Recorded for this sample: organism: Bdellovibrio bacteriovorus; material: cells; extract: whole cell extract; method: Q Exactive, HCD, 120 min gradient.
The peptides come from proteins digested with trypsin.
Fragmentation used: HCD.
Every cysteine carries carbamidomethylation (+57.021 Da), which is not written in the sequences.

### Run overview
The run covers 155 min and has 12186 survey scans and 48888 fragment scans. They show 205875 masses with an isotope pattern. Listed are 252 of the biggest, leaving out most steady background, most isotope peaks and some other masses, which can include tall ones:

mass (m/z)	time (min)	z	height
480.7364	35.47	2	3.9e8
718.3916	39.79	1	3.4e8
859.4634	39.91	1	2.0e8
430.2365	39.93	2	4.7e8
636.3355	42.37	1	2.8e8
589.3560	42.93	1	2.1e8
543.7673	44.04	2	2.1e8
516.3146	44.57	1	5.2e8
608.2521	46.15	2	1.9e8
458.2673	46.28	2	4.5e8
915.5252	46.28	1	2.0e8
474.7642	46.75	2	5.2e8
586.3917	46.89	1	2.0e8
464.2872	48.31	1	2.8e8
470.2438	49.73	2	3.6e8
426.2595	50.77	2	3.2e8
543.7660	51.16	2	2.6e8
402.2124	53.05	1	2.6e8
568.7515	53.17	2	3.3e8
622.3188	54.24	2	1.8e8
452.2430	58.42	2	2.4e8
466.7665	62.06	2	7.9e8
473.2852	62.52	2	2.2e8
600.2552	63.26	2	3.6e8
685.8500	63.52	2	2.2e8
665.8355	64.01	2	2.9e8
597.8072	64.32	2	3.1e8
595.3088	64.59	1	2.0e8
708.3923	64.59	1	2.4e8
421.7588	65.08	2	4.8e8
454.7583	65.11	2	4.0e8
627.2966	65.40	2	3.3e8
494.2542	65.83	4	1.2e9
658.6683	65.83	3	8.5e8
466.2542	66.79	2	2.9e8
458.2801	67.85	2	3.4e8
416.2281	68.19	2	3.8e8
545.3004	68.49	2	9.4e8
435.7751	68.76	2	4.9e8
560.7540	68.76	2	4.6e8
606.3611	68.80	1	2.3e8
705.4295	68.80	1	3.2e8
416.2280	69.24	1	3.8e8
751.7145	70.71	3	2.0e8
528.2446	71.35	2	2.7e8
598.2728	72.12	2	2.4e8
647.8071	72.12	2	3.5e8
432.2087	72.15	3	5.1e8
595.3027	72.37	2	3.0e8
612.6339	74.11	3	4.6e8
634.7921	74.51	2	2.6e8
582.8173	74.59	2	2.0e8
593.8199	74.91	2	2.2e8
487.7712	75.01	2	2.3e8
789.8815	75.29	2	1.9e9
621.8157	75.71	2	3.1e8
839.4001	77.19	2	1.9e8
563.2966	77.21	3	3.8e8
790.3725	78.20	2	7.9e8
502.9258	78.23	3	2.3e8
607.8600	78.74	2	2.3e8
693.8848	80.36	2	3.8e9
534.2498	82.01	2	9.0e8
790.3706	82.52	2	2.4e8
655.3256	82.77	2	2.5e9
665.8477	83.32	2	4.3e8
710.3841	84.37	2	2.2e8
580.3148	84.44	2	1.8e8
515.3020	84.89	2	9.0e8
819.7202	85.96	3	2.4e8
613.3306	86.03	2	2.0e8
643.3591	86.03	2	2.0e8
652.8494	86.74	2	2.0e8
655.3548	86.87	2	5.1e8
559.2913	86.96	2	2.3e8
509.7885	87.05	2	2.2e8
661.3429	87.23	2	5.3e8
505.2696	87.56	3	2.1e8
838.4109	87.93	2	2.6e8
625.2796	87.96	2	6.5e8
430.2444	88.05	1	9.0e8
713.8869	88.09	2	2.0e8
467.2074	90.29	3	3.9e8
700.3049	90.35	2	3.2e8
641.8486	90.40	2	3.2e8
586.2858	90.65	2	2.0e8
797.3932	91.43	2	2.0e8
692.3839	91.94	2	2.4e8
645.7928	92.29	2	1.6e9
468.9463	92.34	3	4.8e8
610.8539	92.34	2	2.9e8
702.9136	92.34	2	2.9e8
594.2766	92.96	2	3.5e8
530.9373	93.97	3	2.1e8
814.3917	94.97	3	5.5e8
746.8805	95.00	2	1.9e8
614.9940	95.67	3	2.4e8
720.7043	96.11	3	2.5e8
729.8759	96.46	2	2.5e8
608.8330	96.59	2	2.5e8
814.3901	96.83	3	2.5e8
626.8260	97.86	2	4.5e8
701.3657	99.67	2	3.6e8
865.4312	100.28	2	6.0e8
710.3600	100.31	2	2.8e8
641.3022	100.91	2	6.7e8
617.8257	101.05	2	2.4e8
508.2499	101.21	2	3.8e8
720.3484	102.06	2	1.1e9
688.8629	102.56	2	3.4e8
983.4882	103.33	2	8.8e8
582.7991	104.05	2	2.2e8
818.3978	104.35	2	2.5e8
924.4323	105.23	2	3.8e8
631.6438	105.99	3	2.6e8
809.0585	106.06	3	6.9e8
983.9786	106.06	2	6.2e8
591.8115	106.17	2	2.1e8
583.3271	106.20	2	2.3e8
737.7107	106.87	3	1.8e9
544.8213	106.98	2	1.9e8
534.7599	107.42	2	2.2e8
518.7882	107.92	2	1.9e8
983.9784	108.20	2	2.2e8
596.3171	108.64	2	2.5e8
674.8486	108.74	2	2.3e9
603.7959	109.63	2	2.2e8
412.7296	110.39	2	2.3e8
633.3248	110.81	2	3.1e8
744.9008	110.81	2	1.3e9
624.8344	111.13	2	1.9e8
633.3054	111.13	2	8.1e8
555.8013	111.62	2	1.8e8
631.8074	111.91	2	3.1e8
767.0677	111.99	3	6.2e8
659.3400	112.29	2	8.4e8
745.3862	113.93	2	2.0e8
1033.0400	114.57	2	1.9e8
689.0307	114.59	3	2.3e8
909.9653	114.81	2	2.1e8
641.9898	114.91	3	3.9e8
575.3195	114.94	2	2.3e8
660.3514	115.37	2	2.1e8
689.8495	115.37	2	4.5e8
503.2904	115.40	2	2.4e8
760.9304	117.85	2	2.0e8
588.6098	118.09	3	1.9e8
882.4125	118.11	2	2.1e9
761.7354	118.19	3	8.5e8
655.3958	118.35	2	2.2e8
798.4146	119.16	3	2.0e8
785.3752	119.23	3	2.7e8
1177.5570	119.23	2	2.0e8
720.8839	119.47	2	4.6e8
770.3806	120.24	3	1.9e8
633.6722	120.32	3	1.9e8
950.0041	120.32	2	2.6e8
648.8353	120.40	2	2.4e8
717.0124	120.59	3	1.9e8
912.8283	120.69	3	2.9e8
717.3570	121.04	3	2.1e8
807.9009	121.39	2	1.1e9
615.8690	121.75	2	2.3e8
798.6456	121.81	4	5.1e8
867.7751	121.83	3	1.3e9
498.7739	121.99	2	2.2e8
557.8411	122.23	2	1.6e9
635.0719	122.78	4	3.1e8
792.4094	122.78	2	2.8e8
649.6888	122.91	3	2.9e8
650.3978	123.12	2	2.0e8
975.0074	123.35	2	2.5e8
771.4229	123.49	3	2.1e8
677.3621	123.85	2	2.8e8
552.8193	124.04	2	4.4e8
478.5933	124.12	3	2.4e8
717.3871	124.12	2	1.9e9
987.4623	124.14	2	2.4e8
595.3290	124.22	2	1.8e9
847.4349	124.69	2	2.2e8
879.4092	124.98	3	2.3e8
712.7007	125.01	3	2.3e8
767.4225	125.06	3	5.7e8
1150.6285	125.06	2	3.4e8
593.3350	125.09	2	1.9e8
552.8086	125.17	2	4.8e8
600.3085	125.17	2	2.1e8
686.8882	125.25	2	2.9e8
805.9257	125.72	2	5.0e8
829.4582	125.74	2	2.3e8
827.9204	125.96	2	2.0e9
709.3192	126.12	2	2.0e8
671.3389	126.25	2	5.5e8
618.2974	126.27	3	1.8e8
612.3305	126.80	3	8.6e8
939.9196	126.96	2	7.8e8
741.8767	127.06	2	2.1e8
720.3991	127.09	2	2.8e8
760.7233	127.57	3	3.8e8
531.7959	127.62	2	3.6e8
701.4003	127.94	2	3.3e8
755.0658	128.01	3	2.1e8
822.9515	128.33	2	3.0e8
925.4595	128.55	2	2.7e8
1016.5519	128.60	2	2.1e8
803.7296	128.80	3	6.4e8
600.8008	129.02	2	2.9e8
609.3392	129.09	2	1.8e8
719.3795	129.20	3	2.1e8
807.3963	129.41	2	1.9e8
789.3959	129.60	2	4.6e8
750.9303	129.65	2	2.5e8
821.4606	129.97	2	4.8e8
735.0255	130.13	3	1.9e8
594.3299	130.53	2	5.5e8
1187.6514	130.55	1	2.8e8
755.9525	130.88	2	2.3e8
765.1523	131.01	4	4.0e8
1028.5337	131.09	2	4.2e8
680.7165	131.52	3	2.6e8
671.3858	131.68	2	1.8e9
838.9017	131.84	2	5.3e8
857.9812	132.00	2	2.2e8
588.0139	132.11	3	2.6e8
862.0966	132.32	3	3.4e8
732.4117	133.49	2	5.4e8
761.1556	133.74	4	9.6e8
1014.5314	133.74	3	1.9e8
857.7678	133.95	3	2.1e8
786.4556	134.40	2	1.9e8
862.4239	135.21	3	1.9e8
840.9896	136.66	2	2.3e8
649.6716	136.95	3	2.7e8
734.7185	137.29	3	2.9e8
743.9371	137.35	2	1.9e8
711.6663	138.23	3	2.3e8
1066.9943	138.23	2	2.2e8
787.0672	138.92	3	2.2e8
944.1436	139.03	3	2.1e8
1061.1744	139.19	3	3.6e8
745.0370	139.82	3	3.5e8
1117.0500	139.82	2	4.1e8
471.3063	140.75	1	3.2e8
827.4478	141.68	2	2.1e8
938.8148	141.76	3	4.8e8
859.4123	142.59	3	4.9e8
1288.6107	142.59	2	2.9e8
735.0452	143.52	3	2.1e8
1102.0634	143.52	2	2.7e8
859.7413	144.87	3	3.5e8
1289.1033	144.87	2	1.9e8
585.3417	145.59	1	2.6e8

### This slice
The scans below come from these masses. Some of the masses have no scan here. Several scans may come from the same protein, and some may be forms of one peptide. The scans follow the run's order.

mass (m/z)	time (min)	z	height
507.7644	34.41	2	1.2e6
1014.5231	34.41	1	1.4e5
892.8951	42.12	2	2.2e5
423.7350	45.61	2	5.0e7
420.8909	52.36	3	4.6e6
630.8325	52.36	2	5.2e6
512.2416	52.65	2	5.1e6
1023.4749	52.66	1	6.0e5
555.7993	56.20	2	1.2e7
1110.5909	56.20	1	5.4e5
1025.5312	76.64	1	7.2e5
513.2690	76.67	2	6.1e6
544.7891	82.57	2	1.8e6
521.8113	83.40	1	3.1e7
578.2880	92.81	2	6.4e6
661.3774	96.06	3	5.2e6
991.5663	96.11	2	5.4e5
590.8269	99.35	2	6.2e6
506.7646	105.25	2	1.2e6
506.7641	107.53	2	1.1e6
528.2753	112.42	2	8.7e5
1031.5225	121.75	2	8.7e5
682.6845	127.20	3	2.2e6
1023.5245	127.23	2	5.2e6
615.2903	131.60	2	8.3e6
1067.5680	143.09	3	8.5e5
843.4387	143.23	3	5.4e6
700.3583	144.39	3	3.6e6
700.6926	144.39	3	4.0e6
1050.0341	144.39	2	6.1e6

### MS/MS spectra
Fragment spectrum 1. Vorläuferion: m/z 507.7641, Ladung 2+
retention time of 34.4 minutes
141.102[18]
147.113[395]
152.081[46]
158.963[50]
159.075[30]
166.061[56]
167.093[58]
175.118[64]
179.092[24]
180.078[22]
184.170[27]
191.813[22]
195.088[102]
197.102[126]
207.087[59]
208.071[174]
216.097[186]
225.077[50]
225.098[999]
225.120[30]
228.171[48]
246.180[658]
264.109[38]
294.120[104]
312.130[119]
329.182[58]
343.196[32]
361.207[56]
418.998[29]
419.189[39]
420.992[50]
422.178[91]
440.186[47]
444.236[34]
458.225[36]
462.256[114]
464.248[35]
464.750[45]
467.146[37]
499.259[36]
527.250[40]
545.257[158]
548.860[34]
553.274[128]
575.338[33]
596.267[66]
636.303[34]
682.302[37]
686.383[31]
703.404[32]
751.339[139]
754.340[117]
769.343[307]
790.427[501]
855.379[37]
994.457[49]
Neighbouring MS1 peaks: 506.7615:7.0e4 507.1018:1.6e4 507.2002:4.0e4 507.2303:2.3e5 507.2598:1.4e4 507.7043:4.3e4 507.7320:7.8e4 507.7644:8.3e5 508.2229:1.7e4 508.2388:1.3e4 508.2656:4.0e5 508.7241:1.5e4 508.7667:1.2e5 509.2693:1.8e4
Proposed sequence: SHSQITDVK
Conf.: secure
Protein: Uncharacterized protein (Bd3066, Q6MIT2)
What each peak is: 225.098 = b2; 246.180 = y2; 790.427 = y7; 147.113 = y1; 769.343 = b7; 216.097 = internal SQ; 751.339 = b7-H2O; 553.274 = b5; 197.102 = a2; 312.130 = b3; 462.256 = y4; 294.120 = b3-H2O; 422.178 = b4-H2O; 207.087 = b2-H2O; 329.182 = internal SQI; 361.207 = y3; 228.171 = y2-H2O; 440.186 = b4; 458.225 = internal QITD; 464.248 = y8^2; 636.303 = b6-H2O; 575.338 = y5; 703.404 = y6; 343.196 = y3-H2O

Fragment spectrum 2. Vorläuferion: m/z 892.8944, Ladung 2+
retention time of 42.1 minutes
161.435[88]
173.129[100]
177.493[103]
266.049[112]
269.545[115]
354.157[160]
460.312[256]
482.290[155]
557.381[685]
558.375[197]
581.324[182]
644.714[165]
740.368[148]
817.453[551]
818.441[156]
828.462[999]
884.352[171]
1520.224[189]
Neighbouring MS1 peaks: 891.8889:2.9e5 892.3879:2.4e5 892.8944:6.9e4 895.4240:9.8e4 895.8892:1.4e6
Proposed sequence: no reliable match

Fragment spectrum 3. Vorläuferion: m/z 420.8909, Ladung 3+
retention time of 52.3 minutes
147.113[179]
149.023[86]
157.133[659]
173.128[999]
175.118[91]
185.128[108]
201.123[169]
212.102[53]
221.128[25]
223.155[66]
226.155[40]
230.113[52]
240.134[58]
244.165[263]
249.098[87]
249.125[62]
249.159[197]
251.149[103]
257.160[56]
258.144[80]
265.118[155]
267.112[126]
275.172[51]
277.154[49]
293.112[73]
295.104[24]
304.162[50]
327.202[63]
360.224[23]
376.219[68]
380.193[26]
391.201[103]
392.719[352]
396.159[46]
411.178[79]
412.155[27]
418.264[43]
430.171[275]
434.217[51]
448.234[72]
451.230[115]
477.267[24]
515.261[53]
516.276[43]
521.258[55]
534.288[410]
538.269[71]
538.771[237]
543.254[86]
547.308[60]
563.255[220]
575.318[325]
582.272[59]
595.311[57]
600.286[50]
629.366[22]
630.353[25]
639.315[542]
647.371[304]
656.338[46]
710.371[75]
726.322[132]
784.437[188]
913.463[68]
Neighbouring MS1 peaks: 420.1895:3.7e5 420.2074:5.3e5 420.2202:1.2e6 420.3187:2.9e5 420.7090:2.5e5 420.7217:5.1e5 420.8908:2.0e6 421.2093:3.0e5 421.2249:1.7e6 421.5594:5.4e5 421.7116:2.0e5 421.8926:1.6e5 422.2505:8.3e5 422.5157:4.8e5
Proposed sequence: ALYEHLGTTQK
Conf.: secure
Protein: Serine aminopeptidase S33 domain-containing protein (Bd3128, Q6MIM6)
What each peak is: 157.133 = a2; 534.288 = y5; 392.719 = y7^2; 647.371 = y6; 430.171 = internal YEH; 538.771 = y9^2; 784.437 = y7; 147.113 = y1; 185.128 = b2; 543.254 = internal LYEH; 258.144 = y2-NH3; 448.234 = y8-H2O^2; 376.219 = y3; 595.311 = y10^2; 257.160 = y2-H2O; 275.172 = y2; 434.217 = b8-H2O^2; 516.276 = y5-H2O; 380.193 = internal EHL; 477.267 = y4; 629.366 = y6-H2O

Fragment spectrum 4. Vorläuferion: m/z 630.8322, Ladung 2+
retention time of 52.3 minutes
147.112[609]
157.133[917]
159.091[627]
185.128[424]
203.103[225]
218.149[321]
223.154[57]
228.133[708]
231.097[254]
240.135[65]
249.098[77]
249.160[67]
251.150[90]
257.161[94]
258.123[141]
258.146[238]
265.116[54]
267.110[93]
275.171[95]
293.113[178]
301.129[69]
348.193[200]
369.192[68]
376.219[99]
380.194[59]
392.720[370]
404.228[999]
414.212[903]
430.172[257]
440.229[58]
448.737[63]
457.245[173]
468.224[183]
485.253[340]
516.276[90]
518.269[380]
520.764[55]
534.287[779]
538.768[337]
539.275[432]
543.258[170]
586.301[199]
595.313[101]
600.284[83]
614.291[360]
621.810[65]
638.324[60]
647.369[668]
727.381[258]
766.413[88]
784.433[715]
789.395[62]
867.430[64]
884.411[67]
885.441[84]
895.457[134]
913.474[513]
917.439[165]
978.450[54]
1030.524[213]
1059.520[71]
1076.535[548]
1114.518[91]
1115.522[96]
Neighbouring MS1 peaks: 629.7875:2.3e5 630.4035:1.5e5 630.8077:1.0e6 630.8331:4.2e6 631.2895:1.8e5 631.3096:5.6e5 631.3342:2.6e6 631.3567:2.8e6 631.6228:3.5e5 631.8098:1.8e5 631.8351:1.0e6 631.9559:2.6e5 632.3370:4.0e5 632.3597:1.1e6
Same neutral mass as scan 3, in a different charge state and at about the same time. Shared peaks include that scan's y2, y3, y5, y6, y7, y7^2, y9^2 and y10^2.
Proposed sequence: ALYEHLGTTQK
Conf.: secure
Protein: Serine aminopeptidase S33 domain-containing protein (Bd3128, Q6MIM6)
What each peak is: 157.133 = a2; 534.287 = y5; 784.433 = y7; 647.369 = y6; 147.112 = y1; 1076.535 = y9; 913.474 = y8; 185.128 = b2; 392.720 = y7^2; 614.291 = b5; 538.768 = y9^2; 727.381 = b6; 430.172 = internal YEH; 258.146 = y2-NH3; 203.103 = internal TT; 348.193 = b3; 586.301 = y10-H2O^2; 293.113 = internal YE; 457.245 = y8^2; 543.258 = internal LYEH; 895.457 = y8-H2O; 595.313 = y10^2; 376.219 = y3; 275.171 = y2; 257.161 = y2-H2O; 267.110 = internal EH; 516.276 = y5-H2O; 251.150 = internal HL; 766.413 = y7-H2O; 885.441 = b8; 249.098 = internal EH-H2O; 1059.520 = y9-NH3; 867.430 = b8-H2O; 380.194 = internal EHL; 223.154 = internal HL-CO; 265.116 = internal YE-CO

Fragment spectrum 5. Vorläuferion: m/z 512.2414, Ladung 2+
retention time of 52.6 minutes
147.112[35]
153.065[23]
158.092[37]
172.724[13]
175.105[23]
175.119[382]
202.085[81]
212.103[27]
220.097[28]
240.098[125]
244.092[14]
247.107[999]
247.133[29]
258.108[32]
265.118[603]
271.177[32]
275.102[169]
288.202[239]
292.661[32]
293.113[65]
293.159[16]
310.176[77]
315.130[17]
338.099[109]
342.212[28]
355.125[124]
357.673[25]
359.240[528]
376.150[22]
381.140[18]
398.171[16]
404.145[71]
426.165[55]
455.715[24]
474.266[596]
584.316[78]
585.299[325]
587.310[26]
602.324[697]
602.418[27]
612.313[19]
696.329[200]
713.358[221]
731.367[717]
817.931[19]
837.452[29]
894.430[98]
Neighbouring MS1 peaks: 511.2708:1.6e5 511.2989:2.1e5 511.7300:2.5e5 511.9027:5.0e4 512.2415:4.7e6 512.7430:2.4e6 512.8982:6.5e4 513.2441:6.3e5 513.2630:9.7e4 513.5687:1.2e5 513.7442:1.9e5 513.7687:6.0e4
Proposed sequence: EYEQDALR
Conf.: secure
Protein: Serine aminopeptidase S33 domain-containing protein (Bd3128, Q6MIM6)
What each peak is: 731.367 = y6; 602.324 = y5; 265.118 = a2; 474.266 = y4; 359.240 = y3; 175.119 = y1; 585.299 = y5-NH3; 288.202 = y2; 713.358 = y6-H2O; 275.102 = b2-H2O; 240.098 = internal EQ-H2O; 894.430 = y7; 584.316 = y5-H2O; 404.145 = b3-H2O; 293.113 = b2; 158.092 = y1-NH3; 292.661 = y5-H2O^2; 271.177 = y2-NH3; 258.108 = internal EQ; 342.212 = y3-NH3; 357.673 = y6-NH3^2; 315.130 = internal QDA; 244.092 = internal QD

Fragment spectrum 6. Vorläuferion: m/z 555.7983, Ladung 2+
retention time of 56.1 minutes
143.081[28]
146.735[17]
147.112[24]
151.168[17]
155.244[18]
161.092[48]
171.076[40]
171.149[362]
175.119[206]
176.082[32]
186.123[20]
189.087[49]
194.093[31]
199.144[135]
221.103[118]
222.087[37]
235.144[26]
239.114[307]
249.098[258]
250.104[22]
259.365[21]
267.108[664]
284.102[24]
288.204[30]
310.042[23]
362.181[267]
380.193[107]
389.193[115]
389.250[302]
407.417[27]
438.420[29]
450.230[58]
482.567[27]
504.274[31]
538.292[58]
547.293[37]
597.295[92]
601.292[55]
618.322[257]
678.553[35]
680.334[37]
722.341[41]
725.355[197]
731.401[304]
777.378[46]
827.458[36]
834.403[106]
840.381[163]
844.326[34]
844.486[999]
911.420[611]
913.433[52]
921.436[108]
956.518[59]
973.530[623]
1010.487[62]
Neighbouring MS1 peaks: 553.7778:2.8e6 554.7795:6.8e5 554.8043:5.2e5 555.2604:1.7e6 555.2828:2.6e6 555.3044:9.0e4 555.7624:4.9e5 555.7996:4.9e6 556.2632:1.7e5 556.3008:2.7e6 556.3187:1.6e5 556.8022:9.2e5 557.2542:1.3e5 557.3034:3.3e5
Proposed sequence: HELINDTIR
Conf.: secure
Protein: Serine aminopeptidase S33 domain-containing protein (Bd3128, Q6MIM6)
What each peak is: 844.486 = y7; 267.108 = b2; 973.530 = y8; 239.114 = a2; 731.401 = y6; 389.250 = y3; 362.181 = b3-H2O; 249.098 = b2-H2O; 618.322 = y5; 175.119 = y1; 380.193 = b3; 956.518 = y8-NH3; 601.292 = y5-NH3; 722.341 = b6; 547.293 = precursor-NH3^2; 827.458 = y7-NH3; 504.274 = y4; 288.204 = y2
Probable co-eluting peptide: VVADQFSSTR [z=2] - 199.144 = b2; 450.230 = y4; 597.295 = y5; 725.355 = y6; 834.403 = b8; 840.381 = y7; 911.420 = y8; 1010.487 = y9

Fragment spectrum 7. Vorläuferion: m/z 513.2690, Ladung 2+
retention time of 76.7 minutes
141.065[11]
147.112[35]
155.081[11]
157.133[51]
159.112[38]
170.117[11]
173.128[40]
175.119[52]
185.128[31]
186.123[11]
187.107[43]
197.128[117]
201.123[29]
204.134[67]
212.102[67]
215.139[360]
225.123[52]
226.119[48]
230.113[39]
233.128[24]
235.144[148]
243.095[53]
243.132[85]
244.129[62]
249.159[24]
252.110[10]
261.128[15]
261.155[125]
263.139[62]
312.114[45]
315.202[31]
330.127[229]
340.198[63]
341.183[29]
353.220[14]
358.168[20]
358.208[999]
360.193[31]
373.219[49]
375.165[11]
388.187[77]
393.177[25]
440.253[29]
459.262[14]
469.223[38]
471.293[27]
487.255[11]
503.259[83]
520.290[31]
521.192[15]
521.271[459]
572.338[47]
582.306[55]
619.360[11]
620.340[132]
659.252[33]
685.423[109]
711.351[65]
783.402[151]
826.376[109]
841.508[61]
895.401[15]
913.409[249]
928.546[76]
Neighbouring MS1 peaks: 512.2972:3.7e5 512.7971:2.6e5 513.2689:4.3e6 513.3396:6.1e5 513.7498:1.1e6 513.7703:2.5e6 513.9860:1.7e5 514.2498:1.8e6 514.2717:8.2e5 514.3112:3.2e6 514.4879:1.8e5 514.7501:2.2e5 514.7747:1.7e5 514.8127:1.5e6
Proposed sequence: ELYVYPGGK
Conf.: secure
Protein: Serine aminopeptidase S33 domain-containing protein (Bd3128, Q6MIM6)
What each peak is: 358.208 = y4; 521.271 = y5; 215.139 = a2; 783.402 = y7; 235.144 = internal YV-CO; 620.340 = y6; 261.155 = y3; 243.132 = b2; 388.187 = b3-H2O; 204.134 = y2; 212.102 = internal PGG; 340.198 = y4-H2O; 263.139 = internal YV; 244.129 = y3-NH3; 225.123 = b2-H2O; 187.107 = y2-NH3; 147.112 = y1; 360.193 = internal VYP; 341.183 = y4-NH3; 186.123 = y2-H2O; 375.165 = internal YPGG; 487.255 = b4-H2O; 155.081 = internal PG
Probable co-eluting peptide: ISDELMYR [z=2] - 175.119 = y1; 201.123 = b2; 469.223 = y3; 582.306 = y4; 711.351 = y5; 826.376 = y6; 913.409 = y7

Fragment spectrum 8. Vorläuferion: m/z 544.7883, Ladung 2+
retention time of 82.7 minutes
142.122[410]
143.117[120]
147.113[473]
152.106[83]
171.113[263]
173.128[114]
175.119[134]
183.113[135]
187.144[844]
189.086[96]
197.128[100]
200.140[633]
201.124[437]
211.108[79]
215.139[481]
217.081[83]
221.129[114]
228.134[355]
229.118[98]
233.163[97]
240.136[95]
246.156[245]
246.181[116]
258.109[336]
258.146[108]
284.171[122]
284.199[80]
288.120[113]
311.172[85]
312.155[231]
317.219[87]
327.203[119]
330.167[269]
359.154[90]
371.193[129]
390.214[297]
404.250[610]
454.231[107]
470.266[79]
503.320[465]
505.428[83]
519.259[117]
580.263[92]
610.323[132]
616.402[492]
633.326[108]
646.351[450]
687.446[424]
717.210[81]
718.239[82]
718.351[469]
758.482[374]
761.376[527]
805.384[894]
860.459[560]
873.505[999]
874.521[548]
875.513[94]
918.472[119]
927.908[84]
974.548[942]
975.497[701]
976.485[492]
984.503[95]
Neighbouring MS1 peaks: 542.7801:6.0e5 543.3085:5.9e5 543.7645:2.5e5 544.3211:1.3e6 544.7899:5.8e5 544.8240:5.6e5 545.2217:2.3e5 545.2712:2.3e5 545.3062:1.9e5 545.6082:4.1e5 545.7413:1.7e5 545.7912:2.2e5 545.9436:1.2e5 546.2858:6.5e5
Proposed sequence: LGLSAQEGWK
Conf.: secure
Protein: Uncharacterized protein (Bd3066, Q6MIT2)
What each peak is: 805.384 = y7; 975.497 = y9; 147.113 = y1; 718.351 = y6; 390.214 = y3; 171.113 = b2; 143.117 = a2; 918.472 = y8; 519.259 = y4; 284.199 = b3
Probable co-eluting peptide: ITDAALVSAVK [z=2] - 215.139 = b2; 246.181 = y2; 317.219 = y3; 330.167 = b3; 404.250 = y4; 503.320 = y5; 616.402 = y6; 687.446 = y7; 758.482 = y8; 873.505 = y9; 974.548 = y10

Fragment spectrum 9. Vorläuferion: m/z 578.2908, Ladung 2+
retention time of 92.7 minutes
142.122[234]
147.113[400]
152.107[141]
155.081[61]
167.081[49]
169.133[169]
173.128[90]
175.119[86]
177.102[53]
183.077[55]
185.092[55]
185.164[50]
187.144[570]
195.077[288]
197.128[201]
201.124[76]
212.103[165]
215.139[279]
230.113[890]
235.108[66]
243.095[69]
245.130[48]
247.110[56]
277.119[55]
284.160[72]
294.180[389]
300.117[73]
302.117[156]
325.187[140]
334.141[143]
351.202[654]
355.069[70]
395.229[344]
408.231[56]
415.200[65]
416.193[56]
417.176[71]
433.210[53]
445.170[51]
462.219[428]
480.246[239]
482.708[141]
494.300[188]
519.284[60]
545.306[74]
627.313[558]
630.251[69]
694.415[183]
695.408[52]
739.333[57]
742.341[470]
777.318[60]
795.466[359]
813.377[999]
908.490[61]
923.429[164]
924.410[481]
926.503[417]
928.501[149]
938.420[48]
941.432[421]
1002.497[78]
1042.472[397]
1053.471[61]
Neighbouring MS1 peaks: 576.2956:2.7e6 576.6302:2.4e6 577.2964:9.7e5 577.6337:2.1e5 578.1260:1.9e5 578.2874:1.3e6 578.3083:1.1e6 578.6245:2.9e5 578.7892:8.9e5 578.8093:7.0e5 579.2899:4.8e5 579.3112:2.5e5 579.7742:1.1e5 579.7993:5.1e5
Proposed sequence: LTQADFEGFK
Conf.: secure
Protein: Antitoxin (Bd1708, Q6MMC8)
What each peak is: 813.377 = y7; 351.202 = y3; 187.144 = a2; 627.313 = y5; 924.410 = y8-NH3; 742.341 = y6; 462.219 = y8-H2O^2; 941.432 = y8; 147.113 = y1; 1042.472 = y9; 294.180 = y2; 215.139 = b2; 480.246 = y4; 197.128 = b2-H2O; 923.429 = y8-H2O; 334.141 = internal ADF; 325.187 = b3-H2O; 277.119 = internal FE
Probable co-eluting peptide: TQMTSIVTFK [z=2] - 230.113 = b2; 395.229 = y3; 494.300 = y4; 694.415 = y6; 795.466 = y7; 926.503 = y8

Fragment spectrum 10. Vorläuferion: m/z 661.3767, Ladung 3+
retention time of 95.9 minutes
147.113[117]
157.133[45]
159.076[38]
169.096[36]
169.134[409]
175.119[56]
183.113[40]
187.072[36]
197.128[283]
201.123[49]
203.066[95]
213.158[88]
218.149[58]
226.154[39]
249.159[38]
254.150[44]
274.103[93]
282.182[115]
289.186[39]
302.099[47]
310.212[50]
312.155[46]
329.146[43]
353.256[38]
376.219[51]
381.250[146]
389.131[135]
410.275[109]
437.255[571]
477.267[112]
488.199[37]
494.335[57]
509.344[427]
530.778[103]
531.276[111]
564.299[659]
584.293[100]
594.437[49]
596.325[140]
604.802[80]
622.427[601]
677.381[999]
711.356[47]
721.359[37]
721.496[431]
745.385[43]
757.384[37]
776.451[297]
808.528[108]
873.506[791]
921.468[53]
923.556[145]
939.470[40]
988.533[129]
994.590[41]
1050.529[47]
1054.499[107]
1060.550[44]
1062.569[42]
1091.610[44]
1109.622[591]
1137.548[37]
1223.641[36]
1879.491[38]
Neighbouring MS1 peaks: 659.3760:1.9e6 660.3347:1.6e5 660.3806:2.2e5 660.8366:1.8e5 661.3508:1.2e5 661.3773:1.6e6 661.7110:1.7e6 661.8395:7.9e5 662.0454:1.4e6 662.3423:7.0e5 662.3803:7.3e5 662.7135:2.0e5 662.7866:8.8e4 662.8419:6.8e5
Proposed sequence: KPALVIVSDADPVISTSAAK
Conf.: secure
Protein: Serine aminopeptidase S33 domain-containing protein (Bd3128, Q6MIM6)
What each peak is: 677.381 = y7; 873.506 = y9; 564.299 = y6; 622.427 = b6; 1109.622 = b11; 437.255 = y9^2; 721.496 = b7; 509.344 = b5; 776.451 = y8; 197.128 = b4-NH3^2; 381.250 = internal PALV; 923.556 = b9; 389.131 = internal SDAD; 988.533 = y10; 147.113 = y1; 282.182 = internal PAL; 477.267 = y5; 410.275 = b4; 808.528 = b8; 203.066 = internal SD; 274.103 = internal SDA; 213.158 = internal LV; 218.149 = y2; 494.335 = internal PALVI; 376.219 = y4; 310.212 = internal PVI; 201.123 = y2-NH3; 594.437 = a6; 302.099 = internal DAD; 312.155 = internal DPV; 1091.610 = b11-H2O; 994.590 = b10; 226.154 = b2; 289.186 = y3; 159.076 = internal SA; 187.072 = internal DA; 169.096 = internal PA

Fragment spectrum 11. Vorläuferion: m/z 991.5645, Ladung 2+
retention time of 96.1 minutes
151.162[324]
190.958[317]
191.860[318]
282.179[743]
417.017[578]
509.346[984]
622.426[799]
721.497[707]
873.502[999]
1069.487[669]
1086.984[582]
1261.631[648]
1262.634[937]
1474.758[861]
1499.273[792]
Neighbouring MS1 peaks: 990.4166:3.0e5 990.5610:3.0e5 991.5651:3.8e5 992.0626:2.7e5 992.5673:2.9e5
The same neutral mass as scan 10, in a different charge state and at about the same time. The peaks in common include that scan's b5, b6, b7 and y9.
Proposed sequence: KPALVIVSDADPVISTSAAK
Conf.: uncertain
Protein: Serine aminopeptidase S33 domain-containing protein (Bd3128, Q6MIM6), if the peptide is right
What each peak is: 873.502 = y9; 509.346 = b5; 1262.634 = y13 13C; 622.426 = b6; 282.179 = internal PAL; 721.497 = b7; 1261.631 = y13

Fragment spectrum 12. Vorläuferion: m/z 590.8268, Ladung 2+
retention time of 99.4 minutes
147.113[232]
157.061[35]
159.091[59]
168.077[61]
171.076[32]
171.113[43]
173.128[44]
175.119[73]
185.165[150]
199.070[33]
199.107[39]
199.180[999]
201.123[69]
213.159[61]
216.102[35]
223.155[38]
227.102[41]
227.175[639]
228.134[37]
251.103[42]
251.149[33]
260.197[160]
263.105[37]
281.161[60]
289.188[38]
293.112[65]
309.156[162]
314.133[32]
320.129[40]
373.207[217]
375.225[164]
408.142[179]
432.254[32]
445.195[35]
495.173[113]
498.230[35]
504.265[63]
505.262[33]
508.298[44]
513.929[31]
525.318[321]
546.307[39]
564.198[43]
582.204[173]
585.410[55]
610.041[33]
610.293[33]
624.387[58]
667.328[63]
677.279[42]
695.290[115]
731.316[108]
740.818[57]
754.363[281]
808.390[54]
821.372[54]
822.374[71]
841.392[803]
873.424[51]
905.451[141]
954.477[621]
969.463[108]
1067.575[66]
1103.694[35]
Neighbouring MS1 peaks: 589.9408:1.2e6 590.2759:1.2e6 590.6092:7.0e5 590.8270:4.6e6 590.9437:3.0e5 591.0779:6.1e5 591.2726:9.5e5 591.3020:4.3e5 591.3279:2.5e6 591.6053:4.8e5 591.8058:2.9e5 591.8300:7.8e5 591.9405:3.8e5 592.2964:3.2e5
Proposed sequence: LLISSYEDIK
Conf.: secure
Protein: Uncharacterized protein (Bd3066, Q6MIT2)
What each peak is: 199.180 = a2; 841.392 = y7; 227.175 = b2; 954.477 = y8; 754.363 = y6; 147.113 = y1; 408.142 = internal YED; 375.225 = y3; 260.197 = y2; 495.173 = internal SYED; 201.123 = internal IS; 1067.575 = y9; 293.112 = internal YE; 667.328 = y5; 504.265 = y4; 173.128 = internal IS-CO; 251.103 = internal SY

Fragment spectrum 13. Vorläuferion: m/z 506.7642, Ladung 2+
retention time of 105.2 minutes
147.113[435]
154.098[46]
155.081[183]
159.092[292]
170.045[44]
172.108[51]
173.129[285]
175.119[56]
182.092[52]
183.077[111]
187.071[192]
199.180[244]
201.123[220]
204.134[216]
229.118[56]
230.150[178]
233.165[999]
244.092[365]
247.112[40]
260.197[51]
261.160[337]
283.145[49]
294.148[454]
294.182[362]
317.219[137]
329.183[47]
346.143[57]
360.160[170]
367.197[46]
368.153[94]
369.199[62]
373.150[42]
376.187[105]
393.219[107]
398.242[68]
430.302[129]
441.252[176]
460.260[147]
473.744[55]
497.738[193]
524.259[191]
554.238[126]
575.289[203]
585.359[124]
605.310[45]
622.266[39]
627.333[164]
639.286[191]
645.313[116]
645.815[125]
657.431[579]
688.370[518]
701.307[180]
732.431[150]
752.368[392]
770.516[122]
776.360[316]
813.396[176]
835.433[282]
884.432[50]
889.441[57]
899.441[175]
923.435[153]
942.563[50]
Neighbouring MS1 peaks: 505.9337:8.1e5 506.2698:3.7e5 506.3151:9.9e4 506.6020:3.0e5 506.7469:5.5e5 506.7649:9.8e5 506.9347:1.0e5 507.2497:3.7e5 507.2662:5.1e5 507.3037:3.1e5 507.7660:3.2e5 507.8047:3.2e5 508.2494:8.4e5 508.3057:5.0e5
Proposed sequence: IFLDMVM[Oxidation]K
Conf.: secure
Protein: Serine aminopeptidase S33 domain-containing protein (Bd3128, Q6MIM6)
What each peak is: 233.165 = a2; 688.370 = y6-CH4SO; 294.148 = y2; 147.113 = y1; 752.368 = y6; 261.160 = b2; 575.289 = y5-CH4SO; 524.259 = y4; 639.286 = y5; 230.150 = y2-CH4SO; 899.441 = y7; 360.160 = internal LDM; 460.260 = y4-CH4SO; 393.219 = y3; 376.187 = y3-NH3; 346.143 = internal DMV; 622.266 = y5-NH3
Probable co-eluting peptide: AGDIGAVIGLK [z=2] - 244.092 = b3; 260.197 = y2; 317.219 = y3; 430.302 = y4; 657.431 = y7; 770.516 = y8; 942.563 = y10

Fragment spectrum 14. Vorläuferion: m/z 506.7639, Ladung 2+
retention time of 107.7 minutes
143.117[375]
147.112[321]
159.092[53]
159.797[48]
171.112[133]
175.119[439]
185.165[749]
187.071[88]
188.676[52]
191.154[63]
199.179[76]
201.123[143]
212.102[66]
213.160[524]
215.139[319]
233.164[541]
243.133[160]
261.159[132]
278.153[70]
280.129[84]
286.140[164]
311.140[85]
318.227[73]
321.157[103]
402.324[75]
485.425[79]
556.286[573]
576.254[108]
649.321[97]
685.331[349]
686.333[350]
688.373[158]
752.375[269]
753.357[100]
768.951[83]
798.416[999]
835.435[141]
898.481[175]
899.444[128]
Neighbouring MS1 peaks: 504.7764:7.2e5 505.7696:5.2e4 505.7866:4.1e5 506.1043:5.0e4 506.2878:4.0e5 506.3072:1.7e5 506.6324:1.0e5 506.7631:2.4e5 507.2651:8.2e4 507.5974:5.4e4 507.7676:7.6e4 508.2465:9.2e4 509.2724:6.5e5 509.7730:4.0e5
Same precursor as scan 13, but 3 min later. A modification may sit on another residue here, which would move the fragments between the two sites. Shared peaks include scan 13's b2, y1, y6 and y7.
Proposed sequence: IFLDM[Oxidation]VMK
Conf.: probable
Protein: Serine aminopeptidase S33 domain-containing protein (Bd3128, Q6MIM6)
What each peak is: 233.164 = a2; 147.112 = y1; 752.375 = y6; 688.373 = y6-CH4SO; 835.435 = y7-CH4SO; 261.159 = b2; 899.444 = y7; 311.140 = y5-H2O^2; 278.153 = y2

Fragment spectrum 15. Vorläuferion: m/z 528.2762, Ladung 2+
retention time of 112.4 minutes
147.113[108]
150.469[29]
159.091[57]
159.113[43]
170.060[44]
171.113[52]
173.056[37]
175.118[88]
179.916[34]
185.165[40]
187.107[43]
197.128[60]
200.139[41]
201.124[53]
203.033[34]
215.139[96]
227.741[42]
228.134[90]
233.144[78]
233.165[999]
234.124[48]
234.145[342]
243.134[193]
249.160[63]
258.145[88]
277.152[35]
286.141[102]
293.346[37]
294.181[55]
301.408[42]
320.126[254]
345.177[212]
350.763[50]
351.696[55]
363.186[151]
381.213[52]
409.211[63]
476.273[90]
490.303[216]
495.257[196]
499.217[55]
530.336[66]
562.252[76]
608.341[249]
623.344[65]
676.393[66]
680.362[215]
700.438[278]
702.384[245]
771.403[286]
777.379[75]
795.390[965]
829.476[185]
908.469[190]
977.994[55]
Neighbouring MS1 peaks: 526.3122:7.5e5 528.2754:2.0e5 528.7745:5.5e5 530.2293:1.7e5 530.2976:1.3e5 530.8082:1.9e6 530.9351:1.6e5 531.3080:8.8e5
Proposed sequence: FLDGFLESK
Conf.: secure
Protein: Serine aminopeptidase S33 domain-containing protein (Bd3128, Q6MIM6)
What each peak is: 233.165 = a2; 795.390 = y7; 234.145 = y2; 320.126 = internal DGF; 680.362 = y6; 345.177 = y3-H2O; 243.134 = internal LE; 908.469 = y8; 363.186 = y3; 147.113 = y1; 286.141 = internal LDG; 215.139 = internal LE-CO; 476.273 = y4; 777.379 = y7-H2O; 623.344 = y5; 173.056 = internal DG

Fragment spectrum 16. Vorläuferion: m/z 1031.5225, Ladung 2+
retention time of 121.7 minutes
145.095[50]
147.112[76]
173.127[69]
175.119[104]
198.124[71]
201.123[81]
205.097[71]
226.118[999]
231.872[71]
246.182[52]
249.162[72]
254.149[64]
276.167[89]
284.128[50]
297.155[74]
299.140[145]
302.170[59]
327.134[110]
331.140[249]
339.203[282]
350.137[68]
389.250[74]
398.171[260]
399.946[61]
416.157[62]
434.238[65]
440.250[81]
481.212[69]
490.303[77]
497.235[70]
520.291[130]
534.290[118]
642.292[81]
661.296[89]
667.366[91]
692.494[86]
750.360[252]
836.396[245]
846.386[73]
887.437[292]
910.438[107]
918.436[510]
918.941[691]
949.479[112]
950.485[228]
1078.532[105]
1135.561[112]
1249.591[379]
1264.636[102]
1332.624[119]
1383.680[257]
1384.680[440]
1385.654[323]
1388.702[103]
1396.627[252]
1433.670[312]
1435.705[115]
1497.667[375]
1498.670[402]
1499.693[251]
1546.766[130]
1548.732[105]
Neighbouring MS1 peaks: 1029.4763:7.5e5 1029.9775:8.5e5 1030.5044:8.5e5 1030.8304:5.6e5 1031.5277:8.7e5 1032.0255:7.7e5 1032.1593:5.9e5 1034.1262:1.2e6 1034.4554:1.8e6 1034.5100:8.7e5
Proposed sequence: LLPQITM[Oxidation]GNELSNDMLTR
Conf.: secure
Protein: Serine aminopeptidase S33 domain-containing protein (Bd3128, Q6MIM6)
What each peak is: 918.941 = y16^2 13C; 918.436 = y16^2; 1498.670 = y13 13C; 1249.591 = y11; 1497.667 = y13; 1433.670 = y13-CH4SO; 339.203 = internal LPQ; 1396.627 = y12; 836.396 = y7; 520.291 = y4; 1332.624 = y12-CH4SO; 949.479 = y8; 1078.532 = y9; 175.119 = y1; 276.167 = y2; 440.250 = internal PQIT; 389.250 = y3

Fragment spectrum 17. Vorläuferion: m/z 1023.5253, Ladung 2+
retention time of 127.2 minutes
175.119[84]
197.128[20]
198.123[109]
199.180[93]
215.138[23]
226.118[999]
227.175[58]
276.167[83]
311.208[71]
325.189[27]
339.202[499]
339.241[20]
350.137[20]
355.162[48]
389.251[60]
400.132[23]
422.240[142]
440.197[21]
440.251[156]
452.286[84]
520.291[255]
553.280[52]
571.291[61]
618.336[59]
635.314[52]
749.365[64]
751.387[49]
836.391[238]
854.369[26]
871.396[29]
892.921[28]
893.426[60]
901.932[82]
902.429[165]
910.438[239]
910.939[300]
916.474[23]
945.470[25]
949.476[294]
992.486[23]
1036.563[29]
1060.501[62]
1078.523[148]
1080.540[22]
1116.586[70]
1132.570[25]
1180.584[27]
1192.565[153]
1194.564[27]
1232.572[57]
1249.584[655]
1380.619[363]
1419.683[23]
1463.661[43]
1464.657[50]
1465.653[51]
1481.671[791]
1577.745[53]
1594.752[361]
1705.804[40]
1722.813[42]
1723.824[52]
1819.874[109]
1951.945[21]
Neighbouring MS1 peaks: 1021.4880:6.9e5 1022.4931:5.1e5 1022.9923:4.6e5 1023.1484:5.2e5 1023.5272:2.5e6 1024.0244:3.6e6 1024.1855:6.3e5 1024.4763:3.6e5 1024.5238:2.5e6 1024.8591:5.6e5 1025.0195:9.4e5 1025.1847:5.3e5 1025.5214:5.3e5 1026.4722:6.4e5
Relative to scan 16, this peptide measures about 15.99 Da lighter. The peaks in common include scan 16's y1, y2, y3, y4, y7, y8, y9 and y11. Shifted by that mass, divided by the ion's charge: that scan's y12 to 1380.619, y13 to 1481.671, y16^2 to 910.438.
Proposed sequence: LLPQITMGNELSNDMLTR
Conf.: secure
Protein: Serine aminopeptidase S33 domain-containing protein (Bd3128, Q6MIM6)
What each peak is: 226.118 = internal PQ; 1481.671 = y13; 1249.584 = y11; 339.202 = internal LPQ; 1380.619 = y12; 1594.752 = y14; 910.939 = y16^2 13C; 949.476 = y8; 520.291 = y4; 910.438 = y16^2; 836.391 = y7; 902.429 = y16-NH3^2 13C; 440.251 = internal PQIT; 1192.565 = y10; 1078.523 = y9; 1819.874 = y16; 198.123 = internal PQ-CO; 199.180 = a2; 175.119 = y1; 452.286 = b4; 276.167 = y2; 901.932 = y16-NH3^2; 749.365 = y6; 1060.501 = y9-H2O; 571.291 = internal PQITM; 389.251 = y3; 227.175 = b2; 1232.572 = y11-NH3; 1577.745 = y14-NH3; 1723.824 = y15 13C; 635.314 = y5; 1465.653 = y13-NH3 13C; 1464.657 = y13-NH3; 1463.661 = y13-H2O; 1722.813 = y15; 1705.804 = y15-NH3; 215.138 = internal IT; 1080.540 = b10-NH3; 197.128 = internal IT-H2O

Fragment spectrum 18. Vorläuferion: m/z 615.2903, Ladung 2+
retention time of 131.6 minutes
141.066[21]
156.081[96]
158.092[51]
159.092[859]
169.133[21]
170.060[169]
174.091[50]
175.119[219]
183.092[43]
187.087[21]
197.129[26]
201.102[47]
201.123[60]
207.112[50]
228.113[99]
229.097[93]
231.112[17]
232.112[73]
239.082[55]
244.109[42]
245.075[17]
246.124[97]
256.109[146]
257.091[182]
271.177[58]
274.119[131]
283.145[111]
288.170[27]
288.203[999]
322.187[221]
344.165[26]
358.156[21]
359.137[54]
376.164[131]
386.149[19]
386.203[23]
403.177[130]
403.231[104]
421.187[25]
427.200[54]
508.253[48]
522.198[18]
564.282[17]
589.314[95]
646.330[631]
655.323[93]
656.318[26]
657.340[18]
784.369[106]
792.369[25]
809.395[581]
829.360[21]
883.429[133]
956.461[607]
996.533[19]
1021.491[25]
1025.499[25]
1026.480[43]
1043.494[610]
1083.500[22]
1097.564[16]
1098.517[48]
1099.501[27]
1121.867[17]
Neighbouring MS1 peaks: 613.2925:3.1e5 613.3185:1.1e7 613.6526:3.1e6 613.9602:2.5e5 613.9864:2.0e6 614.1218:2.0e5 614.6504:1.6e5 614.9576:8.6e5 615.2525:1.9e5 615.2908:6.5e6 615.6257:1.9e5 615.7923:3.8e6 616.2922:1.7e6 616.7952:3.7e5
Proposed sequence: WSFYGWDLR
Conf.: secure
Protein: Serine aminopeptidase S33 domain-containing protein (Bd3128, Q6MIM6)
What each peak is: 288.203 = y2; 159.092 = immonium W; 646.330 = y5; 1043.494 = y8; 956.461 = y7; 809.395 = y6; 175.119 = y1; 256.109 = b2-H2O; 274.119 = b2; 403.177 = b3-H2O; 403.231 = y3; 246.124 = a2; 589.314 = y4; 271.177 = y2-NH3; 359.137 = internal GWD; 158.092 = y1-NH3; 244.109 = internal GW; 792.369 = y6-NH3; 421.187 = b3; 386.203 = y3-NH3; 522.198 = internal YGWD
Probable co-eluting peptide: GTDEPVM[Oxidation]TIVEFADFR [z=3] - 322.187 = y2; 508.253 = y4; 655.323 = y5; 883.429 = y7; 1097.564 = y9

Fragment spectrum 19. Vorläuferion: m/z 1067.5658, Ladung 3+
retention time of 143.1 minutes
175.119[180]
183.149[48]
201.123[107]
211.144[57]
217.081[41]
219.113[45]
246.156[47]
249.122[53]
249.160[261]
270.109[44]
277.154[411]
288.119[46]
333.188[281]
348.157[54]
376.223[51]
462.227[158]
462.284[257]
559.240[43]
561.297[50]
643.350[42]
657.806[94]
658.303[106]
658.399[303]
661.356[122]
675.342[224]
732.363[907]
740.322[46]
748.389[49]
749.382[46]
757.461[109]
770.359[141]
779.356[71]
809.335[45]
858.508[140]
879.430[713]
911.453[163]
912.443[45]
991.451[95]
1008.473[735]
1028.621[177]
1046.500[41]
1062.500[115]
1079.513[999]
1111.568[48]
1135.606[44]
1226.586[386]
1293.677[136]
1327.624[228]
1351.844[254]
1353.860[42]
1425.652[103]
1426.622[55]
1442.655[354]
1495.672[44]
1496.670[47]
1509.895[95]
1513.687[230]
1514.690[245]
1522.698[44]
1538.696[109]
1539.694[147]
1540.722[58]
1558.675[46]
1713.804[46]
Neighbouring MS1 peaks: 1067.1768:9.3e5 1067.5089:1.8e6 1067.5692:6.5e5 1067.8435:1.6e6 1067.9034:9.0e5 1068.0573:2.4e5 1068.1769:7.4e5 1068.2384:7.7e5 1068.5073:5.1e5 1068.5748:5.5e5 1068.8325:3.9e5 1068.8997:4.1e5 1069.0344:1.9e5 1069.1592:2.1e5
Proposed sequence: TLLQNSDIDCTAM[Oxidation]VISAPLLGLTVPVPAFK
Conf.: uncertain
Protein: Serine aminopeptidase S33 domain-containing protein (Bd3128, Q6MIM6), if the peptide is right
What each peak is: 277.154 = y2-NH3; 658.399 = y6; 1351.844 = y13; 1028.621 = y10; 858.508 = y8; 757.461 = y7; 1509.895 = y15

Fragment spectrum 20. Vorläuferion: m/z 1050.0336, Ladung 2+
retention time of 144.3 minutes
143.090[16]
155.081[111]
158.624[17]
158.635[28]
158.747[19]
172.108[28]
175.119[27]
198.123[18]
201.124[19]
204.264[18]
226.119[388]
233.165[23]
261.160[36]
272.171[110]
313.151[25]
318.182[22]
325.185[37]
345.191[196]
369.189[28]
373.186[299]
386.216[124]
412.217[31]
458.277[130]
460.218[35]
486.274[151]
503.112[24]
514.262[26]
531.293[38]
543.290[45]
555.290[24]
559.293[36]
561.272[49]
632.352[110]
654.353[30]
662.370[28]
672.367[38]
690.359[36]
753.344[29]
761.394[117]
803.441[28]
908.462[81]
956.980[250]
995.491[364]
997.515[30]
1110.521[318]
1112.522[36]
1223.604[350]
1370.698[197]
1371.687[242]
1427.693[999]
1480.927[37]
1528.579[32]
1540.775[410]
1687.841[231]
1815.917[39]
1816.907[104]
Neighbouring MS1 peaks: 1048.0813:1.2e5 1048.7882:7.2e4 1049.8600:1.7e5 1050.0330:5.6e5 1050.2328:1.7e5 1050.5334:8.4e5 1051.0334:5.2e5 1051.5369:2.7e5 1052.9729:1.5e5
Proposed sequence: VSPGAFLGFLDSFEFVNPR
Conf.: secure
Protein: Serine aminopeptidase S33 domain-containing protein (Bd3128, Q6MIM6)
What each peak is: 1427.693 = y12; 1540.775 = y13; 226.119 = internal PGA; 995.491 = y8; 1223.604 = y10; 1110.521 = y9; 373.186 = internal PGAF; 956.980 = y17^2; 1687.841 = y14; 386.216 = y3; 761.394 = y6; 155.081 = internal PG; 632.352 = y5; 272.171 = y2; 908.462 = y7; 543.290 = internal PGAFLG; 1815.917 = y16; 672.367 = b7; 531.293 = a6; 559.293 = b6; 261.160 = internal FL; 412.217 = b5; 654.353 = b7-H2O; 369.189 = y3-NH3; 175.119 = y1; 313.151 = internal SPGA; 233.165 = internal FL-CO; 318.182 = internal FLG

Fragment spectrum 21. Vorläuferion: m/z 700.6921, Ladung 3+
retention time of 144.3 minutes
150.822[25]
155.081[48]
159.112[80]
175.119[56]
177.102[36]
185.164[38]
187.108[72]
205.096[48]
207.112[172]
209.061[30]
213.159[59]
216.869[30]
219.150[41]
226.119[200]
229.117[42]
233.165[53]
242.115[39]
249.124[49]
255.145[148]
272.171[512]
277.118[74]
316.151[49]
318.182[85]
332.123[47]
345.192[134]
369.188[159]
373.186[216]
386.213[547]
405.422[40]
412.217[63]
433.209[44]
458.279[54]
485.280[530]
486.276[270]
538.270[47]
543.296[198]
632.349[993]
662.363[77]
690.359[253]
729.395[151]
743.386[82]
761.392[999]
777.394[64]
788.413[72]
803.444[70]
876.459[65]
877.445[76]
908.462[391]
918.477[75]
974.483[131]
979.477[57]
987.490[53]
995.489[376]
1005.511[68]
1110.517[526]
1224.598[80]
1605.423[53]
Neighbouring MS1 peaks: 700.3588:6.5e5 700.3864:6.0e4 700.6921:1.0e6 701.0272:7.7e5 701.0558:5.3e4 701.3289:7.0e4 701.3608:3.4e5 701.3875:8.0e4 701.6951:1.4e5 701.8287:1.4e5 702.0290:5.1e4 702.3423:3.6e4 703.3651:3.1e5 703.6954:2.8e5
Proposed sequence: VSPGAFLGFLDSFEFVNPR isolated at M+1
Conf.: secure
Protein: Serine aminopeptidase S33 domain-containing protein (Bd3128, Q6MIM6)
What each peak is: 761.392 = y6; 632.349 = y5; 386.213 = y3; 485.280 = y4; 1110.517 = y9; 272.171 = y2; 908.462 = y7; 995.489 = y8; 373.186 = internal PGAF; 226.119 = internal PGA; 369.188 = y3-NH3; 729.395 = b8; 255.145 = y2-NH3; 318.182 = internal FLG; 743.386 = y6-H2O; 159.112 = a2; 277.118 = internal FE; 187.108 = b2; 876.459 = b9; 412.217 = b5; 175.119 = y1; 249.124 = internal FE-CO; 316.151 = internal LDS; 155.081 = internal PG; 205.096 = internal GF; 433.209 = internal GFLD; 229.117 = internal LD; 242.115 = internal SPG; 177.102 = internal GF-CO

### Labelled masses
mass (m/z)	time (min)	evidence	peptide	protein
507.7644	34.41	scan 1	SHSQITDVK	Uncharacterized protein (Q6MIT2)
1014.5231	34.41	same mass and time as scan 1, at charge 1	SHSQITDVK	Uncharacterized protein (Q6MIT2)
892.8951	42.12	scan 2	unassigned	-
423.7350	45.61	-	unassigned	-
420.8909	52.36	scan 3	ALYEHLGTTQK	Serine aminopeptidase S33 domain-containing protein (Q6MIM6)
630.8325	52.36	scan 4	ALYEHLGTTQK	Serine aminopeptidase S33 domain-containing protein (Q6MIM6)
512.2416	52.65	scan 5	EYEQDALR	Serine aminopeptidase S33 domain-containing protein (Q6MIM6)
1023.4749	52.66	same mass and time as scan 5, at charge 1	EYEQDALR	Serine aminopeptidase S33 domain-containing protein (Q6MIM6)
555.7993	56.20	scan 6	HELINDTIR	Serine aminopeptidase S33 domain-containing protein (Q6MIM6)
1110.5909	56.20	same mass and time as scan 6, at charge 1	HELINDTIR	Serine aminopeptidase S33 domain-containing protein (Q6MIM6)
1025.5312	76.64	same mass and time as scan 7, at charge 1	ELYVYPGGK	Serine aminopeptidase S33 domain-containing protein (Q6MIM6)
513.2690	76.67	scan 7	ELYVYPGGK	Serine aminopeptidase S33 domain-containing protein (Q6MIM6)
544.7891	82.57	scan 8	LGLSAQEGWK	Uncharacterized protein (Q6MIT2)
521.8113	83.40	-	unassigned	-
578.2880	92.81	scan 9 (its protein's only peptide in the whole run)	LTQADFEGFK	Antitoxin (Q6MMC8) (rests on one peptide)
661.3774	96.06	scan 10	KPALVIVSDADPVISTSAAK	Serine aminopeptidase S33 domain-containing protein (Q6MIM6)
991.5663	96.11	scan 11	KPALVIVSDADPVISTSAAK (uncertain)	Serine aminopeptidase S33 domain-containing protein (Q6MIM6), if the peptide is right
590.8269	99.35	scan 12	LLISSYEDIK	Uncharacterized protein (Q6MIT2)
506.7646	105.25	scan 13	IFLDMVM[Oxidation]K	Serine aminopeptidase S33 domain-containing protein (Q6MIM6)
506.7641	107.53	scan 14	IFLDM[Oxidation]VMK	Serine aminopeptidase S33 domain-containing protein (Q6MIM6)
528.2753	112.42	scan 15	FLDGFLESK	Serine aminopeptidase S33 domain-containing protein (Q6MIM6)
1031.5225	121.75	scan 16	LLPQITM[Oxidation]GNELSNDMLTR	Serine aminopeptidase S33 domain-containing protein (Q6MIM6)
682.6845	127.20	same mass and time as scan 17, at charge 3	LLPQITMGNELSNDMLTR	Serine aminopeptidase S33 domain-containing protein (Q6MIM6)
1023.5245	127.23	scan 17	LLPQITMGNELSNDMLTR	Serine aminopeptidase S33 domain-containing protein (Q6MIM6)
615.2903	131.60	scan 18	WSFYGWDLR	Serine aminopeptidase S33 domain-containing protein (Q6MIM6)
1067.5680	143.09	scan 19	TLLQNSDIDCTAM[Oxidation]VISAPLLGLTVPVPAFK (uncertain)	Serine aminopeptidase S33 domain-containing protein (Q6MIM6), if the peptide is right
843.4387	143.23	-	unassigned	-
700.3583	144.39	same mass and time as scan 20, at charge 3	VSPGAFLGFLDSFEFVNPR	Serine aminopeptidase S33 domain-containing protein (Q6MIM6)
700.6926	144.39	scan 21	VSPGAFLGFLDSFEFVNPR isolated at M+1	Serine aminopeptidase S33 domain-containing protein (Q6MIM6)
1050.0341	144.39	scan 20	VSPGAFLGFLDSFEFVNPR	Serine aminopeptidase S33 domain-containing protein (Q6MIM6)

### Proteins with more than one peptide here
- Scans 1, 8 and 12: 3 peptides of Uncharacterized protein (Bd3066, Q6MIT2). These scans cover residues 85-93, 255-264 and 312-321 of its 328 residues.
- Scans 3, 4, 5, 6, 7, 10, 13, 14, 15, 16, 17, 18, 20 and 21: 10 peptides of Serine aminopeptidase S33 domain-containing protein (Bd3128, Q6MIM6). These scans cover residues 56-64, 88-95, 158-175, 182-189, 193-211, 217-265 and 275-283 of its 283 residues. Scans 11 and 19 may belong here too.